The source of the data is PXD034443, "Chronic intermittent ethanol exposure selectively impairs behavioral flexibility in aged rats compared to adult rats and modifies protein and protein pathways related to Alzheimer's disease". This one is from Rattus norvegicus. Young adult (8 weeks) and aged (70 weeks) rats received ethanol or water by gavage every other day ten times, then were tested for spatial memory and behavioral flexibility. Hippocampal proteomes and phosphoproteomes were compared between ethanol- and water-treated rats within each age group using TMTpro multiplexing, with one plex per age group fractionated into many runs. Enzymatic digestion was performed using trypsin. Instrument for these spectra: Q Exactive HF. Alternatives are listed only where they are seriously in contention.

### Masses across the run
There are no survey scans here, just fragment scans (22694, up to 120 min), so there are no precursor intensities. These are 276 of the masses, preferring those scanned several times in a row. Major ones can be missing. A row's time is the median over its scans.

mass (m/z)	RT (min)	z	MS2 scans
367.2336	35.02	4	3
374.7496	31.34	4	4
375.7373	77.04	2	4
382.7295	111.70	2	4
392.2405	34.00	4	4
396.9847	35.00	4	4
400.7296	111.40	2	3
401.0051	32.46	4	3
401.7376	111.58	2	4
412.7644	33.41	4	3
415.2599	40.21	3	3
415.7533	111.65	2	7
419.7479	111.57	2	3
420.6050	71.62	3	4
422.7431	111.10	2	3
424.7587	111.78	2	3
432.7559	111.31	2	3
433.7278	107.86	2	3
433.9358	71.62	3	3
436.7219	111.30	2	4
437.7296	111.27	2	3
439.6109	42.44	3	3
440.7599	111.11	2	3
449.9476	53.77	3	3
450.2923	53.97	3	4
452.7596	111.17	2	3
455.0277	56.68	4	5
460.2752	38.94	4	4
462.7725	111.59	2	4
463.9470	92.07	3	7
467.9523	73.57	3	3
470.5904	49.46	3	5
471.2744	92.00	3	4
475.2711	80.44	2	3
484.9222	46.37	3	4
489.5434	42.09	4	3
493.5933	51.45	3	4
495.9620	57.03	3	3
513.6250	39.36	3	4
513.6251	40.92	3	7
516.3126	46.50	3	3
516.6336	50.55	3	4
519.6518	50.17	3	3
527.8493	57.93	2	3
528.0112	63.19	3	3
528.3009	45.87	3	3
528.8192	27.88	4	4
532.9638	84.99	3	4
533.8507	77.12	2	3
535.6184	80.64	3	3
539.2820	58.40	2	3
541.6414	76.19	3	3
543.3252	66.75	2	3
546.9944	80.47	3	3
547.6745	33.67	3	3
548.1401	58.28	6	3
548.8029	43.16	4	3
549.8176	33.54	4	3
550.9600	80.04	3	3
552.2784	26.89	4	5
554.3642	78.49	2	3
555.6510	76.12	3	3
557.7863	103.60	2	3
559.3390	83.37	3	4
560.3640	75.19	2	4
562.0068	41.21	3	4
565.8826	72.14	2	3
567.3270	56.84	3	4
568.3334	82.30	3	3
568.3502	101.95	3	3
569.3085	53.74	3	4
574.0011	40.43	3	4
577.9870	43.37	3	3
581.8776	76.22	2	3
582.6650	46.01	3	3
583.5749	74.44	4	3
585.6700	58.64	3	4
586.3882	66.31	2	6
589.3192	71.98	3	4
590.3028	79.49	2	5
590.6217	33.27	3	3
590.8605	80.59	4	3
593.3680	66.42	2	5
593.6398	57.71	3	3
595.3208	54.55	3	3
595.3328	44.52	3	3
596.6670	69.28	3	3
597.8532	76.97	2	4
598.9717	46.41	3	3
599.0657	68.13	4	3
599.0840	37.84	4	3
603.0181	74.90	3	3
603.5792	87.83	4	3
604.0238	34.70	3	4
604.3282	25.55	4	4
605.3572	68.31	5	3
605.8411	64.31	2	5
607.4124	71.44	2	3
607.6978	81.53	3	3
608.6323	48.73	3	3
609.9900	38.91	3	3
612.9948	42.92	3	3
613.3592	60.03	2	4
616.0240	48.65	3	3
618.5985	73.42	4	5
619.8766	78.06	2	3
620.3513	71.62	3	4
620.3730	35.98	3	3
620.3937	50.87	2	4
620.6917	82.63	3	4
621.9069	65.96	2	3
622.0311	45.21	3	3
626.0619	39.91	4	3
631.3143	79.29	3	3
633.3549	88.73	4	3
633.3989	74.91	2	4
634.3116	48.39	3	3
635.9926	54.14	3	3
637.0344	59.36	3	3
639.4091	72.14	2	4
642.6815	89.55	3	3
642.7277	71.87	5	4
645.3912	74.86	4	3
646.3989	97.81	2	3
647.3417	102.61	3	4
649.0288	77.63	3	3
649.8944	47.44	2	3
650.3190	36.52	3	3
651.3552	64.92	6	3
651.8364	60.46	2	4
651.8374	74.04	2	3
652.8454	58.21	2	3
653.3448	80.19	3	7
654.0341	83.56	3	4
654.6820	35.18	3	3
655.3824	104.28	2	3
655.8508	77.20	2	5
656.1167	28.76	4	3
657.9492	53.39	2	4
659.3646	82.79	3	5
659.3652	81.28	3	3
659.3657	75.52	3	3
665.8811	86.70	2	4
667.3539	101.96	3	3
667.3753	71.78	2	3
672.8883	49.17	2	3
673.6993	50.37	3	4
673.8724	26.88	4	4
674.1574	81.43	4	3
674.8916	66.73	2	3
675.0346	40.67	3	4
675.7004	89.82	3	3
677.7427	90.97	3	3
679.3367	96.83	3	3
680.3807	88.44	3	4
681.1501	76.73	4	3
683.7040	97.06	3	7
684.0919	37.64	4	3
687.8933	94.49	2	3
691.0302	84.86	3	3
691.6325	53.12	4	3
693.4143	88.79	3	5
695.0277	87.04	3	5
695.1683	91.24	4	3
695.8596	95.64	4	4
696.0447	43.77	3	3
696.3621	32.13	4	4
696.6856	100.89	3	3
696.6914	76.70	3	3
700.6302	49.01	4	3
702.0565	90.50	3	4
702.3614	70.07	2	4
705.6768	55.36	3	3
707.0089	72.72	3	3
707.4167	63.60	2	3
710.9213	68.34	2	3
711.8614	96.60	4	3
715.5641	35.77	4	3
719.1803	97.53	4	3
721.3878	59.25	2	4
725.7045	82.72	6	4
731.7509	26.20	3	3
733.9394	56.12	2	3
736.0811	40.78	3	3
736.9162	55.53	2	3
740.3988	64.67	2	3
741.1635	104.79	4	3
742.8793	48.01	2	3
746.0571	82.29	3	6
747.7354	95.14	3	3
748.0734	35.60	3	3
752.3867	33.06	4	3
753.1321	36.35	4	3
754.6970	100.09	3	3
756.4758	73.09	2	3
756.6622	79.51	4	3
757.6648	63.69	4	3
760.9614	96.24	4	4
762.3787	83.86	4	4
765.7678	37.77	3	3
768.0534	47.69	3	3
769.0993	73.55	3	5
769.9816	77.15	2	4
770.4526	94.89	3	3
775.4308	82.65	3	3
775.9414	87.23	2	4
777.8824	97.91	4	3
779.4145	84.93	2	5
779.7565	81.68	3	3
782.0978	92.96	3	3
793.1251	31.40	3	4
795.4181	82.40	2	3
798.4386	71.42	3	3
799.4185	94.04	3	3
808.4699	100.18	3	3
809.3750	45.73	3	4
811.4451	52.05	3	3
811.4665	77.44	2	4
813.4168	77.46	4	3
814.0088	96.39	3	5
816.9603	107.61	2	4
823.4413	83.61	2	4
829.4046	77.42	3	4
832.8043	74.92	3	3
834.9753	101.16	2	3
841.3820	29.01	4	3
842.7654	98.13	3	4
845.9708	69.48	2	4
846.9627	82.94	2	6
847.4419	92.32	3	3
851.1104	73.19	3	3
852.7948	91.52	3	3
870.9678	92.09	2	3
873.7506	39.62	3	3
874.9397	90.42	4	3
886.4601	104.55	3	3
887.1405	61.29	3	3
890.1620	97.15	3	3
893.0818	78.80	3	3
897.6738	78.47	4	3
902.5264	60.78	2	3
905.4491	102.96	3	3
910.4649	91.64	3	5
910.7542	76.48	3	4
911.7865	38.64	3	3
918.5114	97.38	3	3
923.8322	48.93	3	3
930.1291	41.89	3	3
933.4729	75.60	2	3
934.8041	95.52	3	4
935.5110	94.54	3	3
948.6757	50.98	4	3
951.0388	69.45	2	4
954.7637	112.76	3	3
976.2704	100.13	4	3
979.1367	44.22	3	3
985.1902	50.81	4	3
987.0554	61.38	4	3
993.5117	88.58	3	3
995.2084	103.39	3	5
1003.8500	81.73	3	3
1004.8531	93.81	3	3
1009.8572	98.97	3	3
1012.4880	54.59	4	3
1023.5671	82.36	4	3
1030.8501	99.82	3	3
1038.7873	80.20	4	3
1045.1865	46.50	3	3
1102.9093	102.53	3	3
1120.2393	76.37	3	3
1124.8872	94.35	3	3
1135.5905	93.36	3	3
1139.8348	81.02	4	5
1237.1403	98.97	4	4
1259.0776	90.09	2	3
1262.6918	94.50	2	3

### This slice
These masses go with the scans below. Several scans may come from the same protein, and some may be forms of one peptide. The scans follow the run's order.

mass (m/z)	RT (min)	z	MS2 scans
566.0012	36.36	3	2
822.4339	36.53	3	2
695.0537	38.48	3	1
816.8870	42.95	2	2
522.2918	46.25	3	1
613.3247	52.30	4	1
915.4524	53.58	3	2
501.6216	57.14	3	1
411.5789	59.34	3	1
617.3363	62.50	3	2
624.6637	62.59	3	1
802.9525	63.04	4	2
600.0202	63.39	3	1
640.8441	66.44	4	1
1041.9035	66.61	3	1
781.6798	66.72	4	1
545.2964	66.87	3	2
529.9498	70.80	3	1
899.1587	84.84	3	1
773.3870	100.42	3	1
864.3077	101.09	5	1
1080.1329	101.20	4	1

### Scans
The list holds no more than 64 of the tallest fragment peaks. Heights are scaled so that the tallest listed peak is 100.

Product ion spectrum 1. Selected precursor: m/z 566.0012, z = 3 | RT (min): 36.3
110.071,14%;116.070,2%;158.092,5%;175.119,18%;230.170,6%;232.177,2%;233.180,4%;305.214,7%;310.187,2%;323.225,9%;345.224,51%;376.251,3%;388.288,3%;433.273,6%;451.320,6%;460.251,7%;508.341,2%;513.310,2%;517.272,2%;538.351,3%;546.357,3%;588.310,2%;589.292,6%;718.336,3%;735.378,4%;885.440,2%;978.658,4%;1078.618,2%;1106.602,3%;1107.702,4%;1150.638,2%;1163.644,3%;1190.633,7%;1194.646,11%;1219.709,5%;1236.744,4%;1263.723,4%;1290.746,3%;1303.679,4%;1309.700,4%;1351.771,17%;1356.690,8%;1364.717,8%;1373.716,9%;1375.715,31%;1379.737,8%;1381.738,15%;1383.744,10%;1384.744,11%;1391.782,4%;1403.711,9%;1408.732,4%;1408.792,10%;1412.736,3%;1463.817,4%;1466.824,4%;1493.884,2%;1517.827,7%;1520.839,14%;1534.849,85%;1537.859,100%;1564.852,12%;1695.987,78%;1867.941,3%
Annotated peaks: 158.092 -> y1-NH3; 175.119 -> y1; 305.214 -> cleaved tag; 345.224 -> y3; 433.273 -> b1; 460.251 -> y4; 546.357 -> b2; 589.292 -> y5; 718.336 -> y6; 978.658 -> b3; 1107.702 -> b4; 1150.638 -> y7; 1219.709 -> b5-NH3; 1236.744 -> b5; 1263.723 -> y8; 1351.771 -> b6; 1408.792 -> b7; 1695.987 -> precursor
Proposed peptides:
1. [TMTpro]-QLK[TMTpro]EEDGLR [secure, 99%]

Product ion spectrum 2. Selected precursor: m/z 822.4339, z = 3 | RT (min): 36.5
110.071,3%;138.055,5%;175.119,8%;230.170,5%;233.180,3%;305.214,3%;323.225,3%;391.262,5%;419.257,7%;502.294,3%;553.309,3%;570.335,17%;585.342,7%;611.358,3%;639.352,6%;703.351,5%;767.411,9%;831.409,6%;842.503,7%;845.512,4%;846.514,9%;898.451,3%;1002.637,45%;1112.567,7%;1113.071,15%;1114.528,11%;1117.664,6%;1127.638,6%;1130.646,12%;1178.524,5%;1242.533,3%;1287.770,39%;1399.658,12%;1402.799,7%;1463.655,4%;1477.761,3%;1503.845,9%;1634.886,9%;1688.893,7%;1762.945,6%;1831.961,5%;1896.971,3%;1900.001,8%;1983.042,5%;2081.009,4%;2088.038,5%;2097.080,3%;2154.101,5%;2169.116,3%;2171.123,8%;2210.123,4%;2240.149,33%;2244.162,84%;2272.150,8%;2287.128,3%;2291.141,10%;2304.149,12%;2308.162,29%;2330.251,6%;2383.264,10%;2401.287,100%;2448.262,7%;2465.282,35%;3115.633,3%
Annotated peaks: 110.071 -> H immonium; 175.119 -> y1; 305.214 -> cleaved tag; 391.262 -> a1; 419.257 -> b1; 502.294 -> b2-CH4SO; 553.309 -> y5-NH3; 570.335 -> y5; 639.352 -> b3-CH4SO; 703.351 -> b3; 767.411 -> b4-CH4SO; 831.409 -> b4; 898.451 -> b5-CH4SO; 1002.637 -> y6; 1114.528 -> b7-CH4SO; 1117.664 -> y7; 1178.524 -> b7; 1287.770 -> y9; 1399.658 -> b10-CH4SO; 1402.799 -> y10; 1463.655 -> b10; 1503.845 -> y11; 1634.886 -> y12; 1762.945 -> y13; 1831.961 -> b11-CH4SO; 1900.001 -> y14; 1983.042 -> y15-CH4SO; 2465.282 -> precursor
Proposed peptides:
1. [TMTpro]-NM[Oxidation]HQMTDGLDK[TMTpro]PGQIR [secure, 99%]

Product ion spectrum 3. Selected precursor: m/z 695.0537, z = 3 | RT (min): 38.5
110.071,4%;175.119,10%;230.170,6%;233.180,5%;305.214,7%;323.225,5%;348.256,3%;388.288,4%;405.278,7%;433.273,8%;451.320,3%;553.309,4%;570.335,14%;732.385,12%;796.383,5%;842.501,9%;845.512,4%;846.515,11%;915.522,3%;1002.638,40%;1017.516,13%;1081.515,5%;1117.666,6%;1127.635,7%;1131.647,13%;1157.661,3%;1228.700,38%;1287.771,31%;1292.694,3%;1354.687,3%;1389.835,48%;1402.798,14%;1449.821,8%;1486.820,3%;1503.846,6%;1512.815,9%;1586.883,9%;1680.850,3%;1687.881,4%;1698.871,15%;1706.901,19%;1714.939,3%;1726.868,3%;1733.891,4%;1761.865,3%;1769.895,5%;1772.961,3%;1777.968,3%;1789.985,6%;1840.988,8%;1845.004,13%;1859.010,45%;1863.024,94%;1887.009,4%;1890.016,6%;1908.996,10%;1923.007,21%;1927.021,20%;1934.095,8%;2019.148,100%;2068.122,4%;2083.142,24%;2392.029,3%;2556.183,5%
Relative to scan 2, this peptide measures about 382.14 Da lighter. The peaks in common include that scan's y1, y5, y6, y7, y9, y10 and y11. Moved by the same mass: scan 2's b7 to 796.383 (b4 here), b10 to 1081.515 (b7 here).
Annotated peaks: 175.119 -> y1; 305.214 -> cleaved tag; 405.278 -> a1; 433.273 -> b1; 553.309 -> y5-NH3; 570.335 -> y5; 732.385 -> b4-CH4SO; 796.383 -> b4; 1002.638 -> y6; 1017.516 -> b7-CH4SO; 1081.515 -> b7; 1117.666 -> y7; 1287.771 -> y9; 1402.798 -> y10; 1449.821 -> b8-CH4SO; 1486.820 -> y11-NH3; 1503.846 -> y11; 1586.883 -> y12-CH4SO; 2083.142 -> precursor
Proposed peptides:
1. [TMTpro]-QM[Oxidation]TDGLDK[TMTpro]PGQIR [secure, 99%]

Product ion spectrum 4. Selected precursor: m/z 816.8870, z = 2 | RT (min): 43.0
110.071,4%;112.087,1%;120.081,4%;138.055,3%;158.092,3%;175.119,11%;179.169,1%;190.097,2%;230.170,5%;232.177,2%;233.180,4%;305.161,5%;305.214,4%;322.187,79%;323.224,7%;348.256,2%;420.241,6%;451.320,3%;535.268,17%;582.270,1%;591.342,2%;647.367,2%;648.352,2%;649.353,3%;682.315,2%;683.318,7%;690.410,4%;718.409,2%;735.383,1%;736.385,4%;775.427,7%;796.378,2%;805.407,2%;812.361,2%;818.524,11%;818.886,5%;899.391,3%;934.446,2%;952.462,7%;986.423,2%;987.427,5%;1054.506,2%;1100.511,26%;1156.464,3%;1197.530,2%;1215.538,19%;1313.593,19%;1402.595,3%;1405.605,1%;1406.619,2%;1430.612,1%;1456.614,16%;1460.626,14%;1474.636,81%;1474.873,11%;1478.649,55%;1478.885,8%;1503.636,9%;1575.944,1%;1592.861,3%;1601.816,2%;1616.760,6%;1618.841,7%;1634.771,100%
Annotated peaks: 112.087 -> R-NH3 immonium; 120.081 -> F immonium; 158.092 -> y1-NH3; 175.119 -> y1; 305.161 -> y2-NH3; 305.214 -> cleaved tag; 322.187 -> y2; 420.241 -> b1; 535.268 -> b2; 648.352 -> b3; 682.315 -> y6; 735.383 -> b4
Proposed peptides:
1. [TMTpro]-DDISSETSGDFR [secure, 99%]

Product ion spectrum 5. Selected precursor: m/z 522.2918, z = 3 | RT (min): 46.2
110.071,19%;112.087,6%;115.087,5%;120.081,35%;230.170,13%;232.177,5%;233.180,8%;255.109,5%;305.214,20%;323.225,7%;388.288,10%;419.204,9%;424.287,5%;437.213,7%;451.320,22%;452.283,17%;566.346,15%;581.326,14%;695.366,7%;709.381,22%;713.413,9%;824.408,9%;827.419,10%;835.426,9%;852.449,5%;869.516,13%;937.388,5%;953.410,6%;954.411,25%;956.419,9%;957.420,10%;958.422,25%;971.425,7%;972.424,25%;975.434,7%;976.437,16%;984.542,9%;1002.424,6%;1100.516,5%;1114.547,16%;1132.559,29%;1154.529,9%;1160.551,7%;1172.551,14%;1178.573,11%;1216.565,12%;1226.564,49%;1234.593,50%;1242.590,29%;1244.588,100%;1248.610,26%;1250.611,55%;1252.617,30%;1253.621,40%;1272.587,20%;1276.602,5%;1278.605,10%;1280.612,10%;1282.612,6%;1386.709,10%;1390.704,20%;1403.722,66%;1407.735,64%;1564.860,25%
Annotated peaks: 112.087 -> R-NH3 immonium; 120.081 -> F immonium; 305.214 -> cleaved tag; 424.287 -> a1; 451.320 -> y1; 452.283 -> b1; 566.346 -> y2; 581.326 -> b2; 713.413 -> y3; 835.426 -> b4-NH3; 852.449 -> b4; 869.516 -> y4; 984.542 -> y5; 1114.547 -> b6; 1564.860 -> precursor
Proposed peptides:
1. [TMTpro]-FEDRFDK[TMTpro] [probable, 90%]

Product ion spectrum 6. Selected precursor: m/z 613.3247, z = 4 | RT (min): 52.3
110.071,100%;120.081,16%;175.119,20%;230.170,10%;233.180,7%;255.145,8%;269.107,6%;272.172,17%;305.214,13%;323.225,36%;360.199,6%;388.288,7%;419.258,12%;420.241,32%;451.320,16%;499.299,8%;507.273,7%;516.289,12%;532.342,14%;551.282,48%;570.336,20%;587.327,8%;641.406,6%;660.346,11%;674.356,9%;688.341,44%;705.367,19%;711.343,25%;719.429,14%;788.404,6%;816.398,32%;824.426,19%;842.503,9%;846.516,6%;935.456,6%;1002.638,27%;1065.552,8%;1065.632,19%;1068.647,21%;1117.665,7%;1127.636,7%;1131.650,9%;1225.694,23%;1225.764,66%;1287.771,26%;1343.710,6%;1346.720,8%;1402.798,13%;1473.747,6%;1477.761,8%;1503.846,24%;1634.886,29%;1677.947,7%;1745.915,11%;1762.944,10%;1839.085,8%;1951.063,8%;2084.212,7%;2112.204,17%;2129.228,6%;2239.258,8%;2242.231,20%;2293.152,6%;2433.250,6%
Compared with scan 2, the neutral mass is about 15.01 Da lighter. Shared peaks include that scan's y5, y6, y7, y9, y10, y11, y12 and y13. Shifted by that mass: that scan's b3 to 688.341, b4 to 816.398.
Annotated peaks: 110.071 -> H immonium; 175.119 -> y1; 269.107 -> internal MH; 305.214 -> cleaved tag; 420.241 -> b1; 551.282 -> b2; 570.336 -> y5; 660.346 -> a3; 688.341 -> b3; 788.404 -> a4; 816.398 -> b4; 1002.638 -> y6; 1117.665 -> y7; 1287.771 -> y9; 1402.798 -> y10; 1503.846 -> y11; 1634.886 -> y12; 1745.915 -> y13-NH3; 1762.944 -> y13
Proposed peptides:
1. [TMTpro]-N[Deamidated]MHQMTDGLDK[TMTpro]PGQIR [secure, 98%]

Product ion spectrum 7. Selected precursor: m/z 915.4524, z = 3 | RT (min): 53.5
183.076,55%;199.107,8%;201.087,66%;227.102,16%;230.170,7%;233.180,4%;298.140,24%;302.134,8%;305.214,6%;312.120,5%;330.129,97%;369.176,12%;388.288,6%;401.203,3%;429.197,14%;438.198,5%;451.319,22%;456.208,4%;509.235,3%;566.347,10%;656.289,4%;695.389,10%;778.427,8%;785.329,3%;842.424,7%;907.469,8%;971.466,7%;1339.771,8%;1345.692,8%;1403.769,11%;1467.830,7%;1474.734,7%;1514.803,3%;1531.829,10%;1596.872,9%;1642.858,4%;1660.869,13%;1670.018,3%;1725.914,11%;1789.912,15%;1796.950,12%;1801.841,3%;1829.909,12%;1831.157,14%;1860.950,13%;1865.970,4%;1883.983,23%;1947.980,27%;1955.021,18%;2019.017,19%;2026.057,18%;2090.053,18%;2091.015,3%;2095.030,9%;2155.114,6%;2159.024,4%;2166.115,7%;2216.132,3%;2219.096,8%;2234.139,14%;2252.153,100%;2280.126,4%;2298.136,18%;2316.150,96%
Annotated peaks: 183.076 -> b2-H2O; 199.107 -> internal PE-CO; 201.087 -> b2; 227.102 -> internal PE; 298.140 -> internal PEA; 302.134 -> a3; 305.214 -> cleaved tag; 312.120 -> b3-H2O; 330.129 -> b3; 369.176 -> internal PEAA; 401.203 -> a4; 429.197 -> b4; 451.319 -> y1; 456.208 -> internal PEAAS; 566.347 -> y2; 695.389 -> y3; 778.427 -> y4-CH4SO; 842.424 -> y4; 907.469 -> y5-CH4SO; 971.466 -> y5; 1339.771 -> y6-CH4SO; 1403.769 -> y6; 1467.830 -> y7-CH4SO; 1514.803 -> y7-NH3; 1531.829 -> y7; 1596.872 -> y8-CH4SO; 1642.858 -> y8-H2O; 1660.869 -> y8; 1725.914 -> y9-CH4SO; 1789.912 -> y9; 1796.950 -> y10-CH4SO; 1860.950 -> y10; 1883.983 -> y11-CH4SO; 1947.980 -> y11; 1955.021 -> y12-CH4SO; 2019.017 -> y12; 2026.057 -> y13-CH4SO; 2090.053 -> y13; 2219.096 -> y14; 2252.153 -> y15-CH4SO; 2298.136 -> y15-H2O; 2316.150 -> y15
Proposed peptides:
1. [Acetyl]-SAEVPEAASAEEQK[TMTpro]EM[Oxidation]EDK[TMTpro] [secure, 99%]

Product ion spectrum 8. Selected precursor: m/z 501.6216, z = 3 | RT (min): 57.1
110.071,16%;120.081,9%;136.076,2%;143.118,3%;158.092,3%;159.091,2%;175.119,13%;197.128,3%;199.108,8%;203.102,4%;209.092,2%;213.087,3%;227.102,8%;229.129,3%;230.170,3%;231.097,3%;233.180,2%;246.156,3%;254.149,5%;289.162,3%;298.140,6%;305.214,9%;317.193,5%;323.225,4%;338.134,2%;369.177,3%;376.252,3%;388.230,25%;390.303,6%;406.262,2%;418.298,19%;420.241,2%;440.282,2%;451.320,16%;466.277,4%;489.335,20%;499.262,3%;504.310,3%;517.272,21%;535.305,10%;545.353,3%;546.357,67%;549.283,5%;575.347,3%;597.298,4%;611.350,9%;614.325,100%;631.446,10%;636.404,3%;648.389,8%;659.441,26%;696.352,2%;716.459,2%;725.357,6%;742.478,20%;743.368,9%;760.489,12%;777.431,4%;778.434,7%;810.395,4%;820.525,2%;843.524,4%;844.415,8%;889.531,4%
Annotated peaks: 158.092 -> y1-NH3; 175.119 -> y1; 199.108 -> internal EP-CO; 203.102 -> internal TE-CO; 209.092 -> internal EP-H2O; 213.087 -> internal TE-H2O; 227.102 -> internal EP; 229.129 -> y2-NH3; 231.097 -> internal TE; 246.156 -> y2; 298.140 -> internal PEA; 305.214 -> cleaved tag; 317.193 -> y3; 369.177 -> internal PEAA; 388.230 -> y4; 390.303 -> a1; 418.298 -> b1; 489.335 -> b2; 499.262 -> y5-H2O; 517.272 -> y5; 546.357 -> b3; 597.298 -> y6-NH3; 614.325 -> y6; 631.446 -> a4; 659.441 -> b4; 725.357 -> y7-H2O; 742.478 -> b5-H2O; 743.368 -> y7; 760.489 -> b5; 844.415 -> y8; 889.531 -> b6
Proposed peptides:
1. [TMTpro]-LAGLTEPEAAAR [secure, 99%]

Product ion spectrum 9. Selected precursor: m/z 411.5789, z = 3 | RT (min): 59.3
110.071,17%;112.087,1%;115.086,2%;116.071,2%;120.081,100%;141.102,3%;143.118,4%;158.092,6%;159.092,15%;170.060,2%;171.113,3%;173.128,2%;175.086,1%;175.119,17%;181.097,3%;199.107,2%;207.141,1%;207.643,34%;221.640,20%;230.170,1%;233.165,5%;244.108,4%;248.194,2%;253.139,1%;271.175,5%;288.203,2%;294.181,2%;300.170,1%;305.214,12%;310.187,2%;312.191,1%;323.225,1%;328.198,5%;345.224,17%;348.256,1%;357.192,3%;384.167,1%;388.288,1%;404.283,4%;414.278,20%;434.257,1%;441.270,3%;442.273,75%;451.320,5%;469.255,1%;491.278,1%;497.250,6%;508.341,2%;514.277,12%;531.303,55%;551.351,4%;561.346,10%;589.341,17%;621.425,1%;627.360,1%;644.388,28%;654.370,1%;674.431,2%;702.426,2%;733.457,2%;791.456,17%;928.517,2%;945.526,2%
Annotated peaks: 110.071 -> H immonium; 112.087 -> R-NH3 immonium; 120.081 -> F immonium; 143.118 -> internal GL-CO; 158.092 -> y1-NH3; 159.092 -> W immonium; 171.113 -> internal GL; 175.119 -> y1; 221.640 -> b1²⁺; 244.108 -> internal WG; 271.175 -> y2-NH3; 288.203 -> y2; 300.170 -> internal LW; 305.214 -> cleaved tag; 328.198 -> y3-NH3; 345.224 -> y3; 357.192 -> internal LWG; 414.278 -> a1; 442.273 -> b1; 514.277 -> y4-NH3; 531.303 -> y4; 561.346 -> a2; 589.341 -> b2; 627.360 -> y5-NH3; 644.388 -> y5; 674.431 -> a3; 702.426 -> b3; 791.456 -> y6; 945.526 -> b5
Proposed peptides:
1. [TMTpro]-HFLWGLR [secure, 99%]

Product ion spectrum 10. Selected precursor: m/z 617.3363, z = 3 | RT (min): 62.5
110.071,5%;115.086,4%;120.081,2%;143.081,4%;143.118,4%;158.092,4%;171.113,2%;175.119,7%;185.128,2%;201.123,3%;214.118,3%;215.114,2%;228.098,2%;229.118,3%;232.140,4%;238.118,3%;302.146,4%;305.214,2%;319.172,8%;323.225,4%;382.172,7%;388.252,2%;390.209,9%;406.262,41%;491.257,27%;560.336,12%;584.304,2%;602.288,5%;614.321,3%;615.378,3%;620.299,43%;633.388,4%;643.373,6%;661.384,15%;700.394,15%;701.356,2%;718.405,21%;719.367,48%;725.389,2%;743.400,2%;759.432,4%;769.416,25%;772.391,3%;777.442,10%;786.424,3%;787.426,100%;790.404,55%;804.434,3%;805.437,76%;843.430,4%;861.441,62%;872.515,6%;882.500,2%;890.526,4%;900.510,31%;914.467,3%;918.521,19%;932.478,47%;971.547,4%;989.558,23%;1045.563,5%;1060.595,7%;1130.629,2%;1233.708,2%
Annotated peaks: 115.086 -> internal AA-CO; 143.081 -> internal AA; 143.118 -> internal AV-CO; 158.092 -> y1-NH3; 171.113 -> internal AV; 175.119 -> y1; 185.128 -> internal LA; 201.123 -> internal SL; 214.118 -> internal AAA; 215.114 -> y2-NH3; 229.118 -> internal VE; 232.140 -> y2; 302.146 -> y3-NH3; 305.214 -> cleaved tag; 319.172 -> y3; 390.209 -> y4; 406.262 -> b1; 491.257 -> y5; 560.336 -> b3; 602.288 -> y6-H2O; 620.299 -> y6; 633.388 -> a4; 643.373 -> b4-H2O; 661.384 -> b4; 700.394 -> b5-H2O; 701.356 -> y7-H2O; 718.405 -> b5; 719.367 -> y7; 772.391 -> y8-H2O; 777.442 -> a6; 787.426 -> b6-H2O; 790.404 -> y8; 805.437 -> b6; 843.430 -> y9-H2O; 861.441 -> y9; 890.526 -> a7; 900.510 -> b7-H2O; 914.467 -> y10-H2O; 918.521 -> b7; 932.478 -> y10; 971.547 -> b8-H2O; 989.558 -> b8; 1045.563 -> y11; 1060.595 -> b9
Proposed peptides:
1. [TMTpro]-TPGTGSLAAAVETASGR [secure, 99%]

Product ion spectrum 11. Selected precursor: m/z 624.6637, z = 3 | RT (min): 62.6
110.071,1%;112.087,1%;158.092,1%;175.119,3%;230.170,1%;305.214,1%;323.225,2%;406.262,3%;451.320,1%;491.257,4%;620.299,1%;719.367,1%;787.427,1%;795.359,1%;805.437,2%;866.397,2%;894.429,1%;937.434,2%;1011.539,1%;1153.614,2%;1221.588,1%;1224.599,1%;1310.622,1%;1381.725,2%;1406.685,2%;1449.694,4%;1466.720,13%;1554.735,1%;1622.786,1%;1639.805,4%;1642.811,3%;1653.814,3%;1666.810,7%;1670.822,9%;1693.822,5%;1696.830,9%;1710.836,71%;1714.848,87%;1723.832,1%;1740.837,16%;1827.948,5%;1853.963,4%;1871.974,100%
Annotated peaks: none made
Proposed peptides: unidentified

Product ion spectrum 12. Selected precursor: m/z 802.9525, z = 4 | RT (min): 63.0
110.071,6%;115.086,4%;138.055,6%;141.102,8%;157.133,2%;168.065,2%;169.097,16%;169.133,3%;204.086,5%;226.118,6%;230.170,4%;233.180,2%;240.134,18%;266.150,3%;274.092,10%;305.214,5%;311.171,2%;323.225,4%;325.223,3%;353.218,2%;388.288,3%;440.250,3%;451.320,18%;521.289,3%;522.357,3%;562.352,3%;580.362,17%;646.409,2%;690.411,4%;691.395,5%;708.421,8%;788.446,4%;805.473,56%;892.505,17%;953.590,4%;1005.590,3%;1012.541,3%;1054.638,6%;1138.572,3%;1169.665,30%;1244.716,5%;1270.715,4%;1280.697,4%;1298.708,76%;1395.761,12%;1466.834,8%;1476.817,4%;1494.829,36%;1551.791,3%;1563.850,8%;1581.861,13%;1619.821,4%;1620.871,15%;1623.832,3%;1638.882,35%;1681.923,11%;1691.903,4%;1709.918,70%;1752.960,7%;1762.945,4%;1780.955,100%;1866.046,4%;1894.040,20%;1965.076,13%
Annotated peaks: 141.102 -> internal AP-CO; 169.097 -> internal AP; 226.118 -> internal PQ; 240.134 -> internal APA; 305.214 -> cleaved tag; 311.171 -> internal APAA; 353.218 -> internal AIAP; 440.250 -> internal PAALS; 451.320 -> y1; 521.289 -> b2; 562.352 -> y2-H2O; 580.362 -> y2; 690.411 -> y3-H2O; 691.395 -> y3-NH3; 708.421 -> y3; 788.446 -> y4-NH3; 805.473 -> y4; 892.505 -> y5; 953.590 -> b3; 1005.590 -> y6; 1054.638 -> b4; 1169.665 -> b5; 1244.716 -> y9; 1270.715 -> a6; 1280.697 -> b6-H2O; 1298.708 -> b6; 1395.761 -> b7; 1466.834 -> a8; 1476.817 -> b8-H2O; 1494.829 -> b8; 1563.850 -> b9-H2O; 1581.861 -> b9; 1620.871 -> b10-H2O; 1638.882 -> b10; 1681.923 -> a11; 1691.903 -> b11-H2O; 1709.918 -> b11; 1752.960 -> a12; 1762.945 -> b12-H2O; 1780.955 -> b12; 1866.046 -> a13; 1894.040 -> b13; 1965.076 -> b14
Proposed peptides:
1. [TMTpro]-TDK[TMTpro]TDEPVSGAAIAPAALSPQEK[TMTpro] [secure, 99%]

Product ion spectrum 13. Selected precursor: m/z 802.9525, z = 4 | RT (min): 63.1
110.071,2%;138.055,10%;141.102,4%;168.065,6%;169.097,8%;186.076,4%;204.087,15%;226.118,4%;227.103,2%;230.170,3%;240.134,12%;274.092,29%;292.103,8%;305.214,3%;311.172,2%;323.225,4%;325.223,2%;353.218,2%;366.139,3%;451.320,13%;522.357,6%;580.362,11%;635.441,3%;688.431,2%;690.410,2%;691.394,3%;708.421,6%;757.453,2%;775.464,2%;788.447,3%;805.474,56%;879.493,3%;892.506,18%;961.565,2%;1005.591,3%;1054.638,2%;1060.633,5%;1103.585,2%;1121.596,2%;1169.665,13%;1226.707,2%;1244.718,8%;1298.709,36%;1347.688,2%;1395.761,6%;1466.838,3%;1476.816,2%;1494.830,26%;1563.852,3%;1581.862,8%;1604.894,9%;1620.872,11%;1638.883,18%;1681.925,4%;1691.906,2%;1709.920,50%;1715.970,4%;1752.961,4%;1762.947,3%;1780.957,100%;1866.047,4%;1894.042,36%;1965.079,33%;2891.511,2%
The same precursor as scan 12 and at about the same time. The peaks in common include that scan's b14, y1, y2, y3, y4, y5, y6 and y9.
Annotated peaks: 141.102 -> internal AP-CO; 169.097 -> internal AP; 226.118 -> internal PQ; 227.103 -> internal EP; 240.134 -> internal APA; 305.214 -> cleaved tag; 311.172 -> internal APAA; 353.218 -> internal AIAP; 451.320 -> y1; 580.362 -> y2; 690.410 -> y3-H2O; 691.394 -> y3-NH3; 708.421 -> y3; 788.447 -> y4-NH3; 805.474 -> y4; 892.506 -> y5; 1005.591 -> y6; 1054.638 -> b4; 1169.665 -> b5; 1226.707 -> y9-H2O; 1244.718 -> y9; 1298.709 -> b6; 1395.761 -> b7; 1466.838 -> a8; 1476.816 -> b8-H2O; 1494.830 -> b8; 1563.852 -> b9-H2O; 1581.862 -> b9; 1604.894 -> precursor²⁺; 1620.872 -> b10-H2O; 1638.883 -> b10; 1681.925 -> a11; 1691.906 -> b11-H2O; 1709.920 -> b11; 1752.961 -> a12; 1762.947 -> b12-H2O; 1780.957 -> b12; 1866.047 -> a13; 1894.042 -> b13; 1965.079 -> b14
Proposed peptides:
1. [TMTpro]-TDK[TMTpro]TDEPVSGAAIAPAALSPQEK[TMTpro] [secure, 99%]

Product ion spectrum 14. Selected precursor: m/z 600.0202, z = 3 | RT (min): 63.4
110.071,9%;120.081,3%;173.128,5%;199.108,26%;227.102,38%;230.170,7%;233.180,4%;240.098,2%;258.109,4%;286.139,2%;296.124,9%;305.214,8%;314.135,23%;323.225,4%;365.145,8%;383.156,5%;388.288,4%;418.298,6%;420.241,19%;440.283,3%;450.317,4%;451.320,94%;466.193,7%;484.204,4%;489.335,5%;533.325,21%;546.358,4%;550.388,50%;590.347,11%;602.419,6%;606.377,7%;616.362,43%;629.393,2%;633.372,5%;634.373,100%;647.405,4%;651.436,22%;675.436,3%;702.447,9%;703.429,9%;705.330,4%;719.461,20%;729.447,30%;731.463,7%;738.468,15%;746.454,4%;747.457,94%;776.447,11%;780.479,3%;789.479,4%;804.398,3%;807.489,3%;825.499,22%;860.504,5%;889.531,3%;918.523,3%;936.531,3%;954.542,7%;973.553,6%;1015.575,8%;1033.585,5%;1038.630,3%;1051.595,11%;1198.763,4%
Annotated peaks: 199.108 -> internal PE-CO; 227.102 -> internal PE; 296.124 -> internal PES-H2O; 305.214 -> cleaved tag; 314.135 -> internal PES; 420.241 -> b1; 451.320 -> y1; 533.325 -> b2; 550.388 -> y2; 606.377 -> a3; 616.362 -> b3-H2O; 633.372 -> y9²⁺; 634.373 -> b3; 651.436 -> y3; 719.461 -> a4; 729.447 -> b4-H2O; 738.468 -> y4; 747.457 -> b4; 807.489 -> y5-H2O; 825.499 -> y5; 936.531 -> y6-H2O; 954.542 -> y6; 973.553 -> b6; 1033.585 -> y7-H2O; 1051.595 -> y7
Proposed peptides:
1. [TMTpro]-DLTIPESSTVK[TMTpro] [secure, 99%]

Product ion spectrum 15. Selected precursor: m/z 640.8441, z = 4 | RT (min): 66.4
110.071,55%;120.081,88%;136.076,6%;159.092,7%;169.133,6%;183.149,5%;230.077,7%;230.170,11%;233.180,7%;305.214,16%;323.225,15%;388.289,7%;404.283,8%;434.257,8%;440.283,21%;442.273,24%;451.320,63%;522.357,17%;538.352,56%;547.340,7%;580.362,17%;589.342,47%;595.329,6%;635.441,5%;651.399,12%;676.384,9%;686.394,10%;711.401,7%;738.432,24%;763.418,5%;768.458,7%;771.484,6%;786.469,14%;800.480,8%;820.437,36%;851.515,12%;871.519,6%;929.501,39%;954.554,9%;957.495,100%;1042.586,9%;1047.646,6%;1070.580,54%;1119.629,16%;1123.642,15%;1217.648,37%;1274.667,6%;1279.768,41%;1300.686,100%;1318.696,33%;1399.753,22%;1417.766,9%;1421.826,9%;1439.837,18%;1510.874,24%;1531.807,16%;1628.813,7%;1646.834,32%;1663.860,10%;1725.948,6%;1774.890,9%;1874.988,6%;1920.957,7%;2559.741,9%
Annotated peaks: 110.071 -> H immonium; 120.081 -> F immonium; 230.077 -> internal ND; 305.214 -> cleaved tag; 434.257 -> b1; 451.320 -> y1; 538.352 -> y2; 547.340 -> b2; 676.384 -> b3; 763.418 -> b4; 768.458 -> y4-H2O; 786.469 -> y4; 820.437 -> b5; 929.501 -> a6; 957.495 -> b6; 1042.586 -> a7; 1070.580 -> b7; 1217.648 -> b8; 1300.686 -> b9-H2O; 1318.696 -> b9; 1399.753 -> b10-H2O; 1417.766 -> b10; 1531.807 -> b11; 1628.813 -> b12-H2O; 1646.834 -> b12; 1774.890 -> b13
Proposed peptides:
1. [TMTpro]-EIESGHIFTVNDQFTSK[TMTpro] [secure, 99%]

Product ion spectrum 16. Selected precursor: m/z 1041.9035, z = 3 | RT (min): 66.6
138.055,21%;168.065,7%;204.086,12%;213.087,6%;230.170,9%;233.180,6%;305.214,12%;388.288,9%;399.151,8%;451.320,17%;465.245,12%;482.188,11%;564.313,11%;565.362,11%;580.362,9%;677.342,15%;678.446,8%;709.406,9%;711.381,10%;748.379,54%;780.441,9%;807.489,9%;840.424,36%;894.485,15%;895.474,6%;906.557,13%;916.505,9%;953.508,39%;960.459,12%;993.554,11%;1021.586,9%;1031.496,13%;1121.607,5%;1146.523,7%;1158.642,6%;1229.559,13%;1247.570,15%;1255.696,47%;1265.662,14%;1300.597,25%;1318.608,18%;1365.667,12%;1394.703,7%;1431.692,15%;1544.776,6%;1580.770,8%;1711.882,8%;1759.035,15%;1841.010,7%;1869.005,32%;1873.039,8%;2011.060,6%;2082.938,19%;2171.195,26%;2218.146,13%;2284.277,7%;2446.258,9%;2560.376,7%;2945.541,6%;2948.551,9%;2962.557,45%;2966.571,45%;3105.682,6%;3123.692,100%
Annotated peaks: 305.214 -> cleaved tag; 451.320 -> y1; 465.245 -> b1; 564.313 -> b2; 565.362 -> y2; 678.446 -> y3; 711.381 -> b3; 807.489 -> y4; 840.424 -> b4; 906.557 -> y5; 916.505 -> internal PAEN[Deamidated]AK[TMTpro]; 953.508 -> b5; 1021.586 -> y6; 1121.607 -> b7; 1158.642 -> y7; 1255.696 -> y8; 1365.667 -> b9; 1759.035 -> y10; 1841.010 -> a11; 1869.005 -> b11; 2171.195 -> y14; 2218.146 -> b14; 2284.277 -> y15; 2446.258 -> b16; 2560.376 -> y17; 3123.692 -> precursor
Proposed peptides:
1. [TMTpro]-C[Carbamidomethyl]VFELPAEN[Deamidated]AK[TMTpro]PHDVEINK[TMTpro] [secure, 98%]

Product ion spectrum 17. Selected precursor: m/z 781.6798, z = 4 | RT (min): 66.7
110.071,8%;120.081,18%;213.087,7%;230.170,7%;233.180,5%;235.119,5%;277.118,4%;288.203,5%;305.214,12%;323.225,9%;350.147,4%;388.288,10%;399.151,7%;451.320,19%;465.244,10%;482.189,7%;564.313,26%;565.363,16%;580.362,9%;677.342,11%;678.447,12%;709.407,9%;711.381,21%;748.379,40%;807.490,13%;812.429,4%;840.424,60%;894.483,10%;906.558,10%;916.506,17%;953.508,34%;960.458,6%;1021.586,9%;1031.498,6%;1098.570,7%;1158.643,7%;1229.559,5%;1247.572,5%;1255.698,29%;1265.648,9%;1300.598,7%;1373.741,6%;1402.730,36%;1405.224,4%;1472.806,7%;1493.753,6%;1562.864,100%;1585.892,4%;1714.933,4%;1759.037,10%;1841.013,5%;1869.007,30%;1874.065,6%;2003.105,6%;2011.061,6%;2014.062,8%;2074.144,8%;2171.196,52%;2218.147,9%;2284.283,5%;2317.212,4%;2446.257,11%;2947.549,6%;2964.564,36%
The same neutral mass as scan 16, at another charge and at about the same time. Shared peaks include that scan's y4, y5, y6, y7, y8, y10, y14 and y15.
Annotated peaks: 110.071 -> H immonium; 120.081 -> F immonium; 235.119 -> internal PH; 277.118 -> internal FE; 305.214 -> cleaved tag; 350.147 -> internal PHD; 451.320 -> y1; 465.244 -> b1; 564.313 -> b2; 565.363 -> y2; 678.447 -> y3; 711.381 -> b3; 807.490 -> y4; 812.429 -> a4; 840.424 -> b4; 906.558 -> y5; 916.506 -> internal PAEN[Deamidated]AK[TMTpro]; 953.508 -> b5; 1021.586 -> y6; 1158.643 -> y7; 1255.698 -> y8; 1759.037 -> y10; 1841.013 -> a11; 1869.007 -> b11; 1874.065 -> y11; 2003.105 -> y12; 2074.144 -> y13; 2171.196 -> y14; 2218.147 -> b14; 2284.283 -> y15; 2317.212 -> b15; 2446.257 -> b16
Proposed peptides:
1. [TMTpro]-C[Carbamidomethyl]VFELPAEN[Deamidated]AK[TMTpro]PHDVEINK[TMTpro] [probable, 95%]

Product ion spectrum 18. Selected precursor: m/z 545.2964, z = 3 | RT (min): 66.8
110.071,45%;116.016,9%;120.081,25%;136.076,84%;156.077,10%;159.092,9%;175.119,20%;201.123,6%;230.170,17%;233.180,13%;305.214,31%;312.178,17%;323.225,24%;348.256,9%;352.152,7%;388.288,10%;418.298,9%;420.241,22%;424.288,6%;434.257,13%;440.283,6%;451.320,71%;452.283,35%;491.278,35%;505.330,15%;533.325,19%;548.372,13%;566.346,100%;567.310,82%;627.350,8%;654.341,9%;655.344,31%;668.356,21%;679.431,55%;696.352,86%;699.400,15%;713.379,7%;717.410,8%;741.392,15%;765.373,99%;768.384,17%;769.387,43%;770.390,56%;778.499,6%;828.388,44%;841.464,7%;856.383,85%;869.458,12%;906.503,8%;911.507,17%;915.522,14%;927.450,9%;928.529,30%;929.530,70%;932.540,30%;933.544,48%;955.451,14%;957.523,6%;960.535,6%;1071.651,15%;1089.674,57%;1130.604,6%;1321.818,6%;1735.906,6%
Annotated peaks: 120.081 -> F immonium; 305.214 -> cleaved tag; 424.288 -> a1; 451.320 -> y1; 452.283 -> b1; 566.346 -> y2; 567.310 -> b2; 668.356 -> a3; 679.431 -> y3; 696.352 -> b3; 778.499 -> y4; 828.388 -> a4; 856.383 -> b4; 927.450 -> a5; 955.451 -> b5
Proposed peptides:
1. [TMTpro]-FDEC[Carbamidomethyl]VLDK[TMTpro] [secure, 99%]

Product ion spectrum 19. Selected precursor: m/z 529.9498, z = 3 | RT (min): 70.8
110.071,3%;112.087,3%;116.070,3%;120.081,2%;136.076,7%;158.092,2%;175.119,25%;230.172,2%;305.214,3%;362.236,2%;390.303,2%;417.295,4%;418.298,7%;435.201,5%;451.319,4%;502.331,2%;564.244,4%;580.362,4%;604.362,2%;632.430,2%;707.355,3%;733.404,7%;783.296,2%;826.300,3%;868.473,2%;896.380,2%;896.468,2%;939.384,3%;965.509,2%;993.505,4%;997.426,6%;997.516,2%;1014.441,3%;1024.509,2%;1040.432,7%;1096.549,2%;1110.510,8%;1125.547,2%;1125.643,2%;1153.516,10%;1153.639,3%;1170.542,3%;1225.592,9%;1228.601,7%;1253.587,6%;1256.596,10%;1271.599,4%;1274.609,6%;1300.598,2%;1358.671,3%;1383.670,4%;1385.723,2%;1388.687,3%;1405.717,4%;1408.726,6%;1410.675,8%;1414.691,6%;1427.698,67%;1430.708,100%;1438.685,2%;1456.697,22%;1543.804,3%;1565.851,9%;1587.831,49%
Annotated peaks: 112.087 -> R-NH3 immonium; 158.092 -> y1-NH3; 175.119 -> y1; 305.214 -> cleaved tag; 390.303 -> a1; 418.298 -> b1; 435.201 -> y3; 564.244 -> y4; 632.430 -> b3; 826.300 -> y6-NH3; 939.384 -> y7-NH3; 1040.432 -> y8-NH3; 1125.643 -> a7; 1153.516 -> y9-NH3; 1153.639 -> b7; 1170.542 -> y9; 1587.831 -> precursor
Proposed peptides:
1. [TMTpro]-IITLQEEMER with a sodium ion in place of a proton (+21.982 Da); the site is not settled [probable, 90%]

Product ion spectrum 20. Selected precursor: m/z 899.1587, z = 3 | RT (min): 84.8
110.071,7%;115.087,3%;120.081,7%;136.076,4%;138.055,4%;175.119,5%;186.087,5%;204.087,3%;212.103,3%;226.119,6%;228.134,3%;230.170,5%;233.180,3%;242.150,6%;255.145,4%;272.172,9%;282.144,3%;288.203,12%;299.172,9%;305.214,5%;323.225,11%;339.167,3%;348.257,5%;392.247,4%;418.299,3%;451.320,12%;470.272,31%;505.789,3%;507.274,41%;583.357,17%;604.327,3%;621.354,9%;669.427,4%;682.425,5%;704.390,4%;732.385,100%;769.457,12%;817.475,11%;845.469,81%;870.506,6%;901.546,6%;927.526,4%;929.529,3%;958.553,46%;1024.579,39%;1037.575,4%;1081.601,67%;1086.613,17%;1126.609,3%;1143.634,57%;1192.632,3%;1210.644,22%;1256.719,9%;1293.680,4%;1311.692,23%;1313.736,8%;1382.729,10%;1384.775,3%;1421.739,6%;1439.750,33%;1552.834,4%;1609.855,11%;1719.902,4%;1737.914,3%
Annotated peaks: 175.119 -> y1; 186.087 -> internal QG; 212.103 -> internal GPG; 226.119 -> internal PQ; 228.134 -> internal GLG; 242.150 -> internal QI; 255.145 -> y2-NH3; 272.172 -> y2; 299.172 -> internal LQG; 305.214 -> cleaved tag; 392.247 -> b1; 470.272 -> y4; 507.274 -> b2; 583.357 -> y5; 604.327 -> b3; 682.425 -> y6; 704.390 -> a4; 732.385 -> b4; 769.457 -> y7; 817.475 -> a5; 845.469 -> b5; 870.506 -> y8; 927.526 -> y9; 958.553 -> b6; 1024.579 -> y10; 1037.575 -> y21-H2O²⁺; 1081.601 -> y11; 1086.613 -> b7; 1126.609 -> b8-NH3; 1143.634 -> b8; 1192.632 -> y12-H2O; 1210.644 -> y12; 1256.719 -> b9; 1293.680 -> y13-H2O; 1311.692 -> y13; 1313.736 -> b10; 1382.729 -> y14; 1384.775 -> b11; 1421.739 -> y15-H2O; 1439.750 -> y15; 1552.834 -> y16; 1609.855 -> y17; 1719.902 -> y18-H2O; 1737.914 -> y18
Proposed peptides:
1. [TMTpro]-SDPQILQGLGATEGPGTSVLPTPR [secure, 99%]

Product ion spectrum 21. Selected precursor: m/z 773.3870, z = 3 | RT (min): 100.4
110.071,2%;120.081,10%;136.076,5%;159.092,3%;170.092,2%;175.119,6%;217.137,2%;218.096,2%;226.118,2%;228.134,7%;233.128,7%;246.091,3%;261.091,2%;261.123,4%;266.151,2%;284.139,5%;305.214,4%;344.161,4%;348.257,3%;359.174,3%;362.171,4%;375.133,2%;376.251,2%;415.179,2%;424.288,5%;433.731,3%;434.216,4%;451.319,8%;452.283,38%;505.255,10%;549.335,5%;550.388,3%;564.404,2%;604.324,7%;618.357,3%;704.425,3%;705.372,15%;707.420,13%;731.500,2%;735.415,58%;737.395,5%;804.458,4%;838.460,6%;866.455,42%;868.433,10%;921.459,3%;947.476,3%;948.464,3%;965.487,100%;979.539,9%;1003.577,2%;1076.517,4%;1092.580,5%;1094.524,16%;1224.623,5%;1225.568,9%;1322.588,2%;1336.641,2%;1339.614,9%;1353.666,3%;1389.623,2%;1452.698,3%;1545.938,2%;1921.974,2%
Annotated peaks: 120.081 -> F immonium; 136.076 -> Y immonium; 159.092 -> W immonium; 175.119 -> y1; 218.096 -> internal NM-CO; 228.134 -> internal LN; 233.128 -> internal PY-CO; 246.091 -> internal NM; 261.091 -> internal ME; 261.123 -> internal PY; 284.139 -> internal PW; 305.214 -> cleaved tag; 344.161 -> internal PYT-H2O; 359.174 -> internal MLN; 362.171 -> internal PYT; 375.133 -> internal NME; 415.179 -> internal PWM; 424.288 -> a1; 434.216 -> y4; 452.283 -> b1; 505.255 -> y5; 549.335 -> b2; 604.324 -> y6; 705.372 -> y7; 707.420 -> a3; 735.415 -> b3; 838.460 -> a4; 866.455 -> b4; 868.433 -> y8; 947.476 -> y9-H2O; 948.464 -> y9-NH3; 965.487 -> y9; 979.539 -> b5; 1076.517 -> y10-H2O; 1094.524 -> y10; 1224.623 -> b7; 1225.568 -> y11; 1322.588 -> y12-NH3; 1336.641 -> b8-NH3; 1339.614 -> y12; 1353.666 -> b8; 1452.698 -> y13
Proposed peptides:
1. [TMTpro]-FPWMLNMEPYTVAGMAR [secure, 99%]

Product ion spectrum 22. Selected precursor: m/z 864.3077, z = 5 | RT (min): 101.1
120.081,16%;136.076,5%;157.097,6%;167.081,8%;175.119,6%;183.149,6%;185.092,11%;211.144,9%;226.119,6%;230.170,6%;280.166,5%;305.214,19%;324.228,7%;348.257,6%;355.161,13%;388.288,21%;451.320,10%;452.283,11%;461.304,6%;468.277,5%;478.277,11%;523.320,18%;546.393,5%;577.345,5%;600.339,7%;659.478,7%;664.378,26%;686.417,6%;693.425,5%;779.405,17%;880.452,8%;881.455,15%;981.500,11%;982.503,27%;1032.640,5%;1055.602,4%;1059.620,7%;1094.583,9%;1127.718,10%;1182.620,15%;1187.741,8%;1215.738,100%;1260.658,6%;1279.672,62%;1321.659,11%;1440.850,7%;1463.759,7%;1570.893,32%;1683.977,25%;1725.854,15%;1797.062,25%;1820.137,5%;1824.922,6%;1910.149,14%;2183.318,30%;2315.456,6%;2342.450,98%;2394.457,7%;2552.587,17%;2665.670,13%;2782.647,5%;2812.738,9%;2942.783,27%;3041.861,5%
Annotated peaks: 120.081 -> F immonium; 136.076 -> Y immonium; 175.119 -> y1; 305.214 -> cleaved tag; 324.228 -> internal PLL; 355.161 -> internal PQE; 452.283 -> b1; 478.277 -> y4; 523.320 -> b2; 577.345 -> y5; 600.339 -> internal PLLFE; 659.478 -> internal LLK[TMTpro]; 664.378 -> y6; 693.425 -> internal PYK[TMTpro]; 779.405 -> y7; 880.452 -> y8; 981.500 -> y9; 1094.583 -> y10; 1187.741 -> a5; 1215.738 -> b5; 1260.658 -> y12-H2O; 1440.850 -> b7
Proposed peptides:
1. [TMTpro]-FAPYK[TMTpro]PQEILLK[TMTpro]PLLFEVPSITTDSVFVGR [probable, 90%]

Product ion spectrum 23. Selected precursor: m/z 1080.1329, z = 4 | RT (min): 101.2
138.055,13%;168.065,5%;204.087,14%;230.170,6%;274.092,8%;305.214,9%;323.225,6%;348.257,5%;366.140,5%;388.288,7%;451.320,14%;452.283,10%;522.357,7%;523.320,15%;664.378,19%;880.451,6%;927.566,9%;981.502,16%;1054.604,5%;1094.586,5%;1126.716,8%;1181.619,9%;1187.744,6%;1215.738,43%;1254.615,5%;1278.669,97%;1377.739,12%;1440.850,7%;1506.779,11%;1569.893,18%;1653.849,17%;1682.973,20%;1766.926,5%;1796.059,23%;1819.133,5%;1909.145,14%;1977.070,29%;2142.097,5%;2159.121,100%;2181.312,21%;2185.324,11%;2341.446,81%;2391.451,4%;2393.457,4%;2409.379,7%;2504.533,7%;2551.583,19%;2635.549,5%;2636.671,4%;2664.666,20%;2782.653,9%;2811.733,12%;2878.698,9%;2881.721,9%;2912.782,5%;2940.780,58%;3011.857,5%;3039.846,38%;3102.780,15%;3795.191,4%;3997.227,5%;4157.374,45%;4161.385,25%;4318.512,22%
The same neutral mass as scan 22, in a different charge state and at about the same time. Shared peaks include that scan's b1, b2, b5, b7, y6, y8, y9 and y10.
Annotated peaks: 305.214 -> cleaved tag; 452.283 -> b1; 523.320 -> b2; 664.378 -> y6; 880.451 -> y8; 981.502 -> y9; 1094.586 -> y10; 1181.619 -> y11; 1187.744 -> a5; 1215.738 -> b5; 1278.669 -> y12; 1377.739 -> y13; 1440.850 -> b7; 1506.779 -> y14; 1569.893 -> b8; 1653.849 -> y15; 1682.973 -> b9; 1766.926 -> y16; 1796.059 -> b10; 1909.145 -> b11; 1977.070 -> y18; 2341.446 -> b12; 2409.379 -> y19; 2551.583 -> b14; 2635.549 -> y21; 2636.671 -> a15; 2664.666 -> b15; 2811.733 -> b16; 2912.782 -> a17; 2940.780 -> b17; 3011.857 -> a18; 3039.846 -> b18; 3102.780 -> y25; 3795.191 -> y28
Proposed peptides:
1. [TMTpro]-FAPYK[TMTpro]PQEILLK[TMTpro]PLLFEVPSITTDSVFVGR [secure, 99%]

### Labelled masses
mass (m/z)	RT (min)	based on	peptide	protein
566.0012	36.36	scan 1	[TMTpro]-QLK[TMTpro]EEDGLR	Vapb
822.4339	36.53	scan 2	[TMTpro]-NM[Oxidation]HQMTDGLDK[TMTpro]PGQIR	Slc6a1
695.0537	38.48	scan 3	[TMTpro]-QM[Oxidation]TDGLDK[TMTpro]PGQIR	Slc6a1
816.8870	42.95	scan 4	[TMTpro]-DDISSETSGDFR	Anxa3
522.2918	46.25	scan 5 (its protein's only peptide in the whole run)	[TMTpro]-FEDRFDK[TMTpro]	Tm9sf3 (rests on one peptide)
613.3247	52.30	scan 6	[TMTpro]-N[Deamidated]MHQMTDGLDK[TMTpro]PGQIR	Slc6a1
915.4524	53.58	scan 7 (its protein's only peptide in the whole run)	[Acetyl]-SAEVPEAASAEEQK[TMTpro]EM[Oxidation]EDK[TMTpro]	Arpp19 (rests on one peptide)
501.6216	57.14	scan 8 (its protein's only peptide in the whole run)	[TMTpro]-LAGLTEPEAAAR	Kcnc3 (rests on one peptide)
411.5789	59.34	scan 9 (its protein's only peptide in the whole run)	[TMTpro]-HFLWGLR	Radil (rests on one peptide)
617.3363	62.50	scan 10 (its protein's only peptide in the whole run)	[TMTpro]-TPGTGSLAAAVETASGR	Pdxp (rests on one peptide)
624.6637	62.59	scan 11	not assigned	-
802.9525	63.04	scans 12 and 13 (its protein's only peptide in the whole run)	[TMTpro]-TDK[TMTpro]TDEPVSGAAIAPAALSPQEK[TMTpro]	Tns1 (rests on one peptide)
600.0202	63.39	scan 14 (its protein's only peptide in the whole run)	[TMTpro]-DLTIPESSTVK[TMTpro]	Glyr1 (rests on one peptide)
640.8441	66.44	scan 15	[TMTpro]-EIESGHIFTVNDQFTSK[TMTpro]	Cul3
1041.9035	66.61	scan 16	[TMTpro]-C[Carbamidomethyl]VFELPAEN[Deamidated]AK[TMTpro]PHDVEINK[TMTpro]	Vapb
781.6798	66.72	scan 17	[TMTpro]-C[Carbamidomethyl]VFELPAEN[Deamidated]AK[TMTpro]PHDVEINK[TMTpro]	Vapb
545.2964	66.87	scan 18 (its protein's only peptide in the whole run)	[TMTpro]-FDEC[Carbamidomethyl]VLDK[TMTpro]	Ndufa8 (rests on one peptide)
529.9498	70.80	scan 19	[TMTpro]-IITLQEEMER with a sodium ion in place of a proton (+21.982 Da); the site is not settled	Rufy3
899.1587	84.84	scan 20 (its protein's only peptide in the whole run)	[TMTpro]-SDPQILQGLGATEGPGTSVLPTPR	Magee1 (rests on one peptide)
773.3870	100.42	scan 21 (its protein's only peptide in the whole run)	[TMTpro]-FPWMLNMEPYTVAGMAR	Usp24 (rests on one peptide)
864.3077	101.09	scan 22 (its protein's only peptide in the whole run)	[TMTpro]-FAPYK[TMTpro]PQEILLK[TMTpro]PLLFEVPSITTDSVFVGR	Tanc1 (rests on one peptide)
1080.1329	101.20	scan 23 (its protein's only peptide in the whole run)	[TMTpro]-FAPYK[TMTpro]PQEILLK[TMTpro]PLLFEVPSITTDSVFVGR	Tanc1 (rests on one peptide)

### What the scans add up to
- Scans 1, 16 and 17: 2 peptides of Vesicle-associated membrane protein-associated protein B (Vapb, Q9Z269). These scans cover residues 121-139 and 189-197 of its 243 residues.
- Scans 2, 3 and 6: 2 peptides of Sodium- and chloride-dependent GABA transporter 1 (Slc6a1, P23978). These scans cover residues 196-211 of its 599 residues.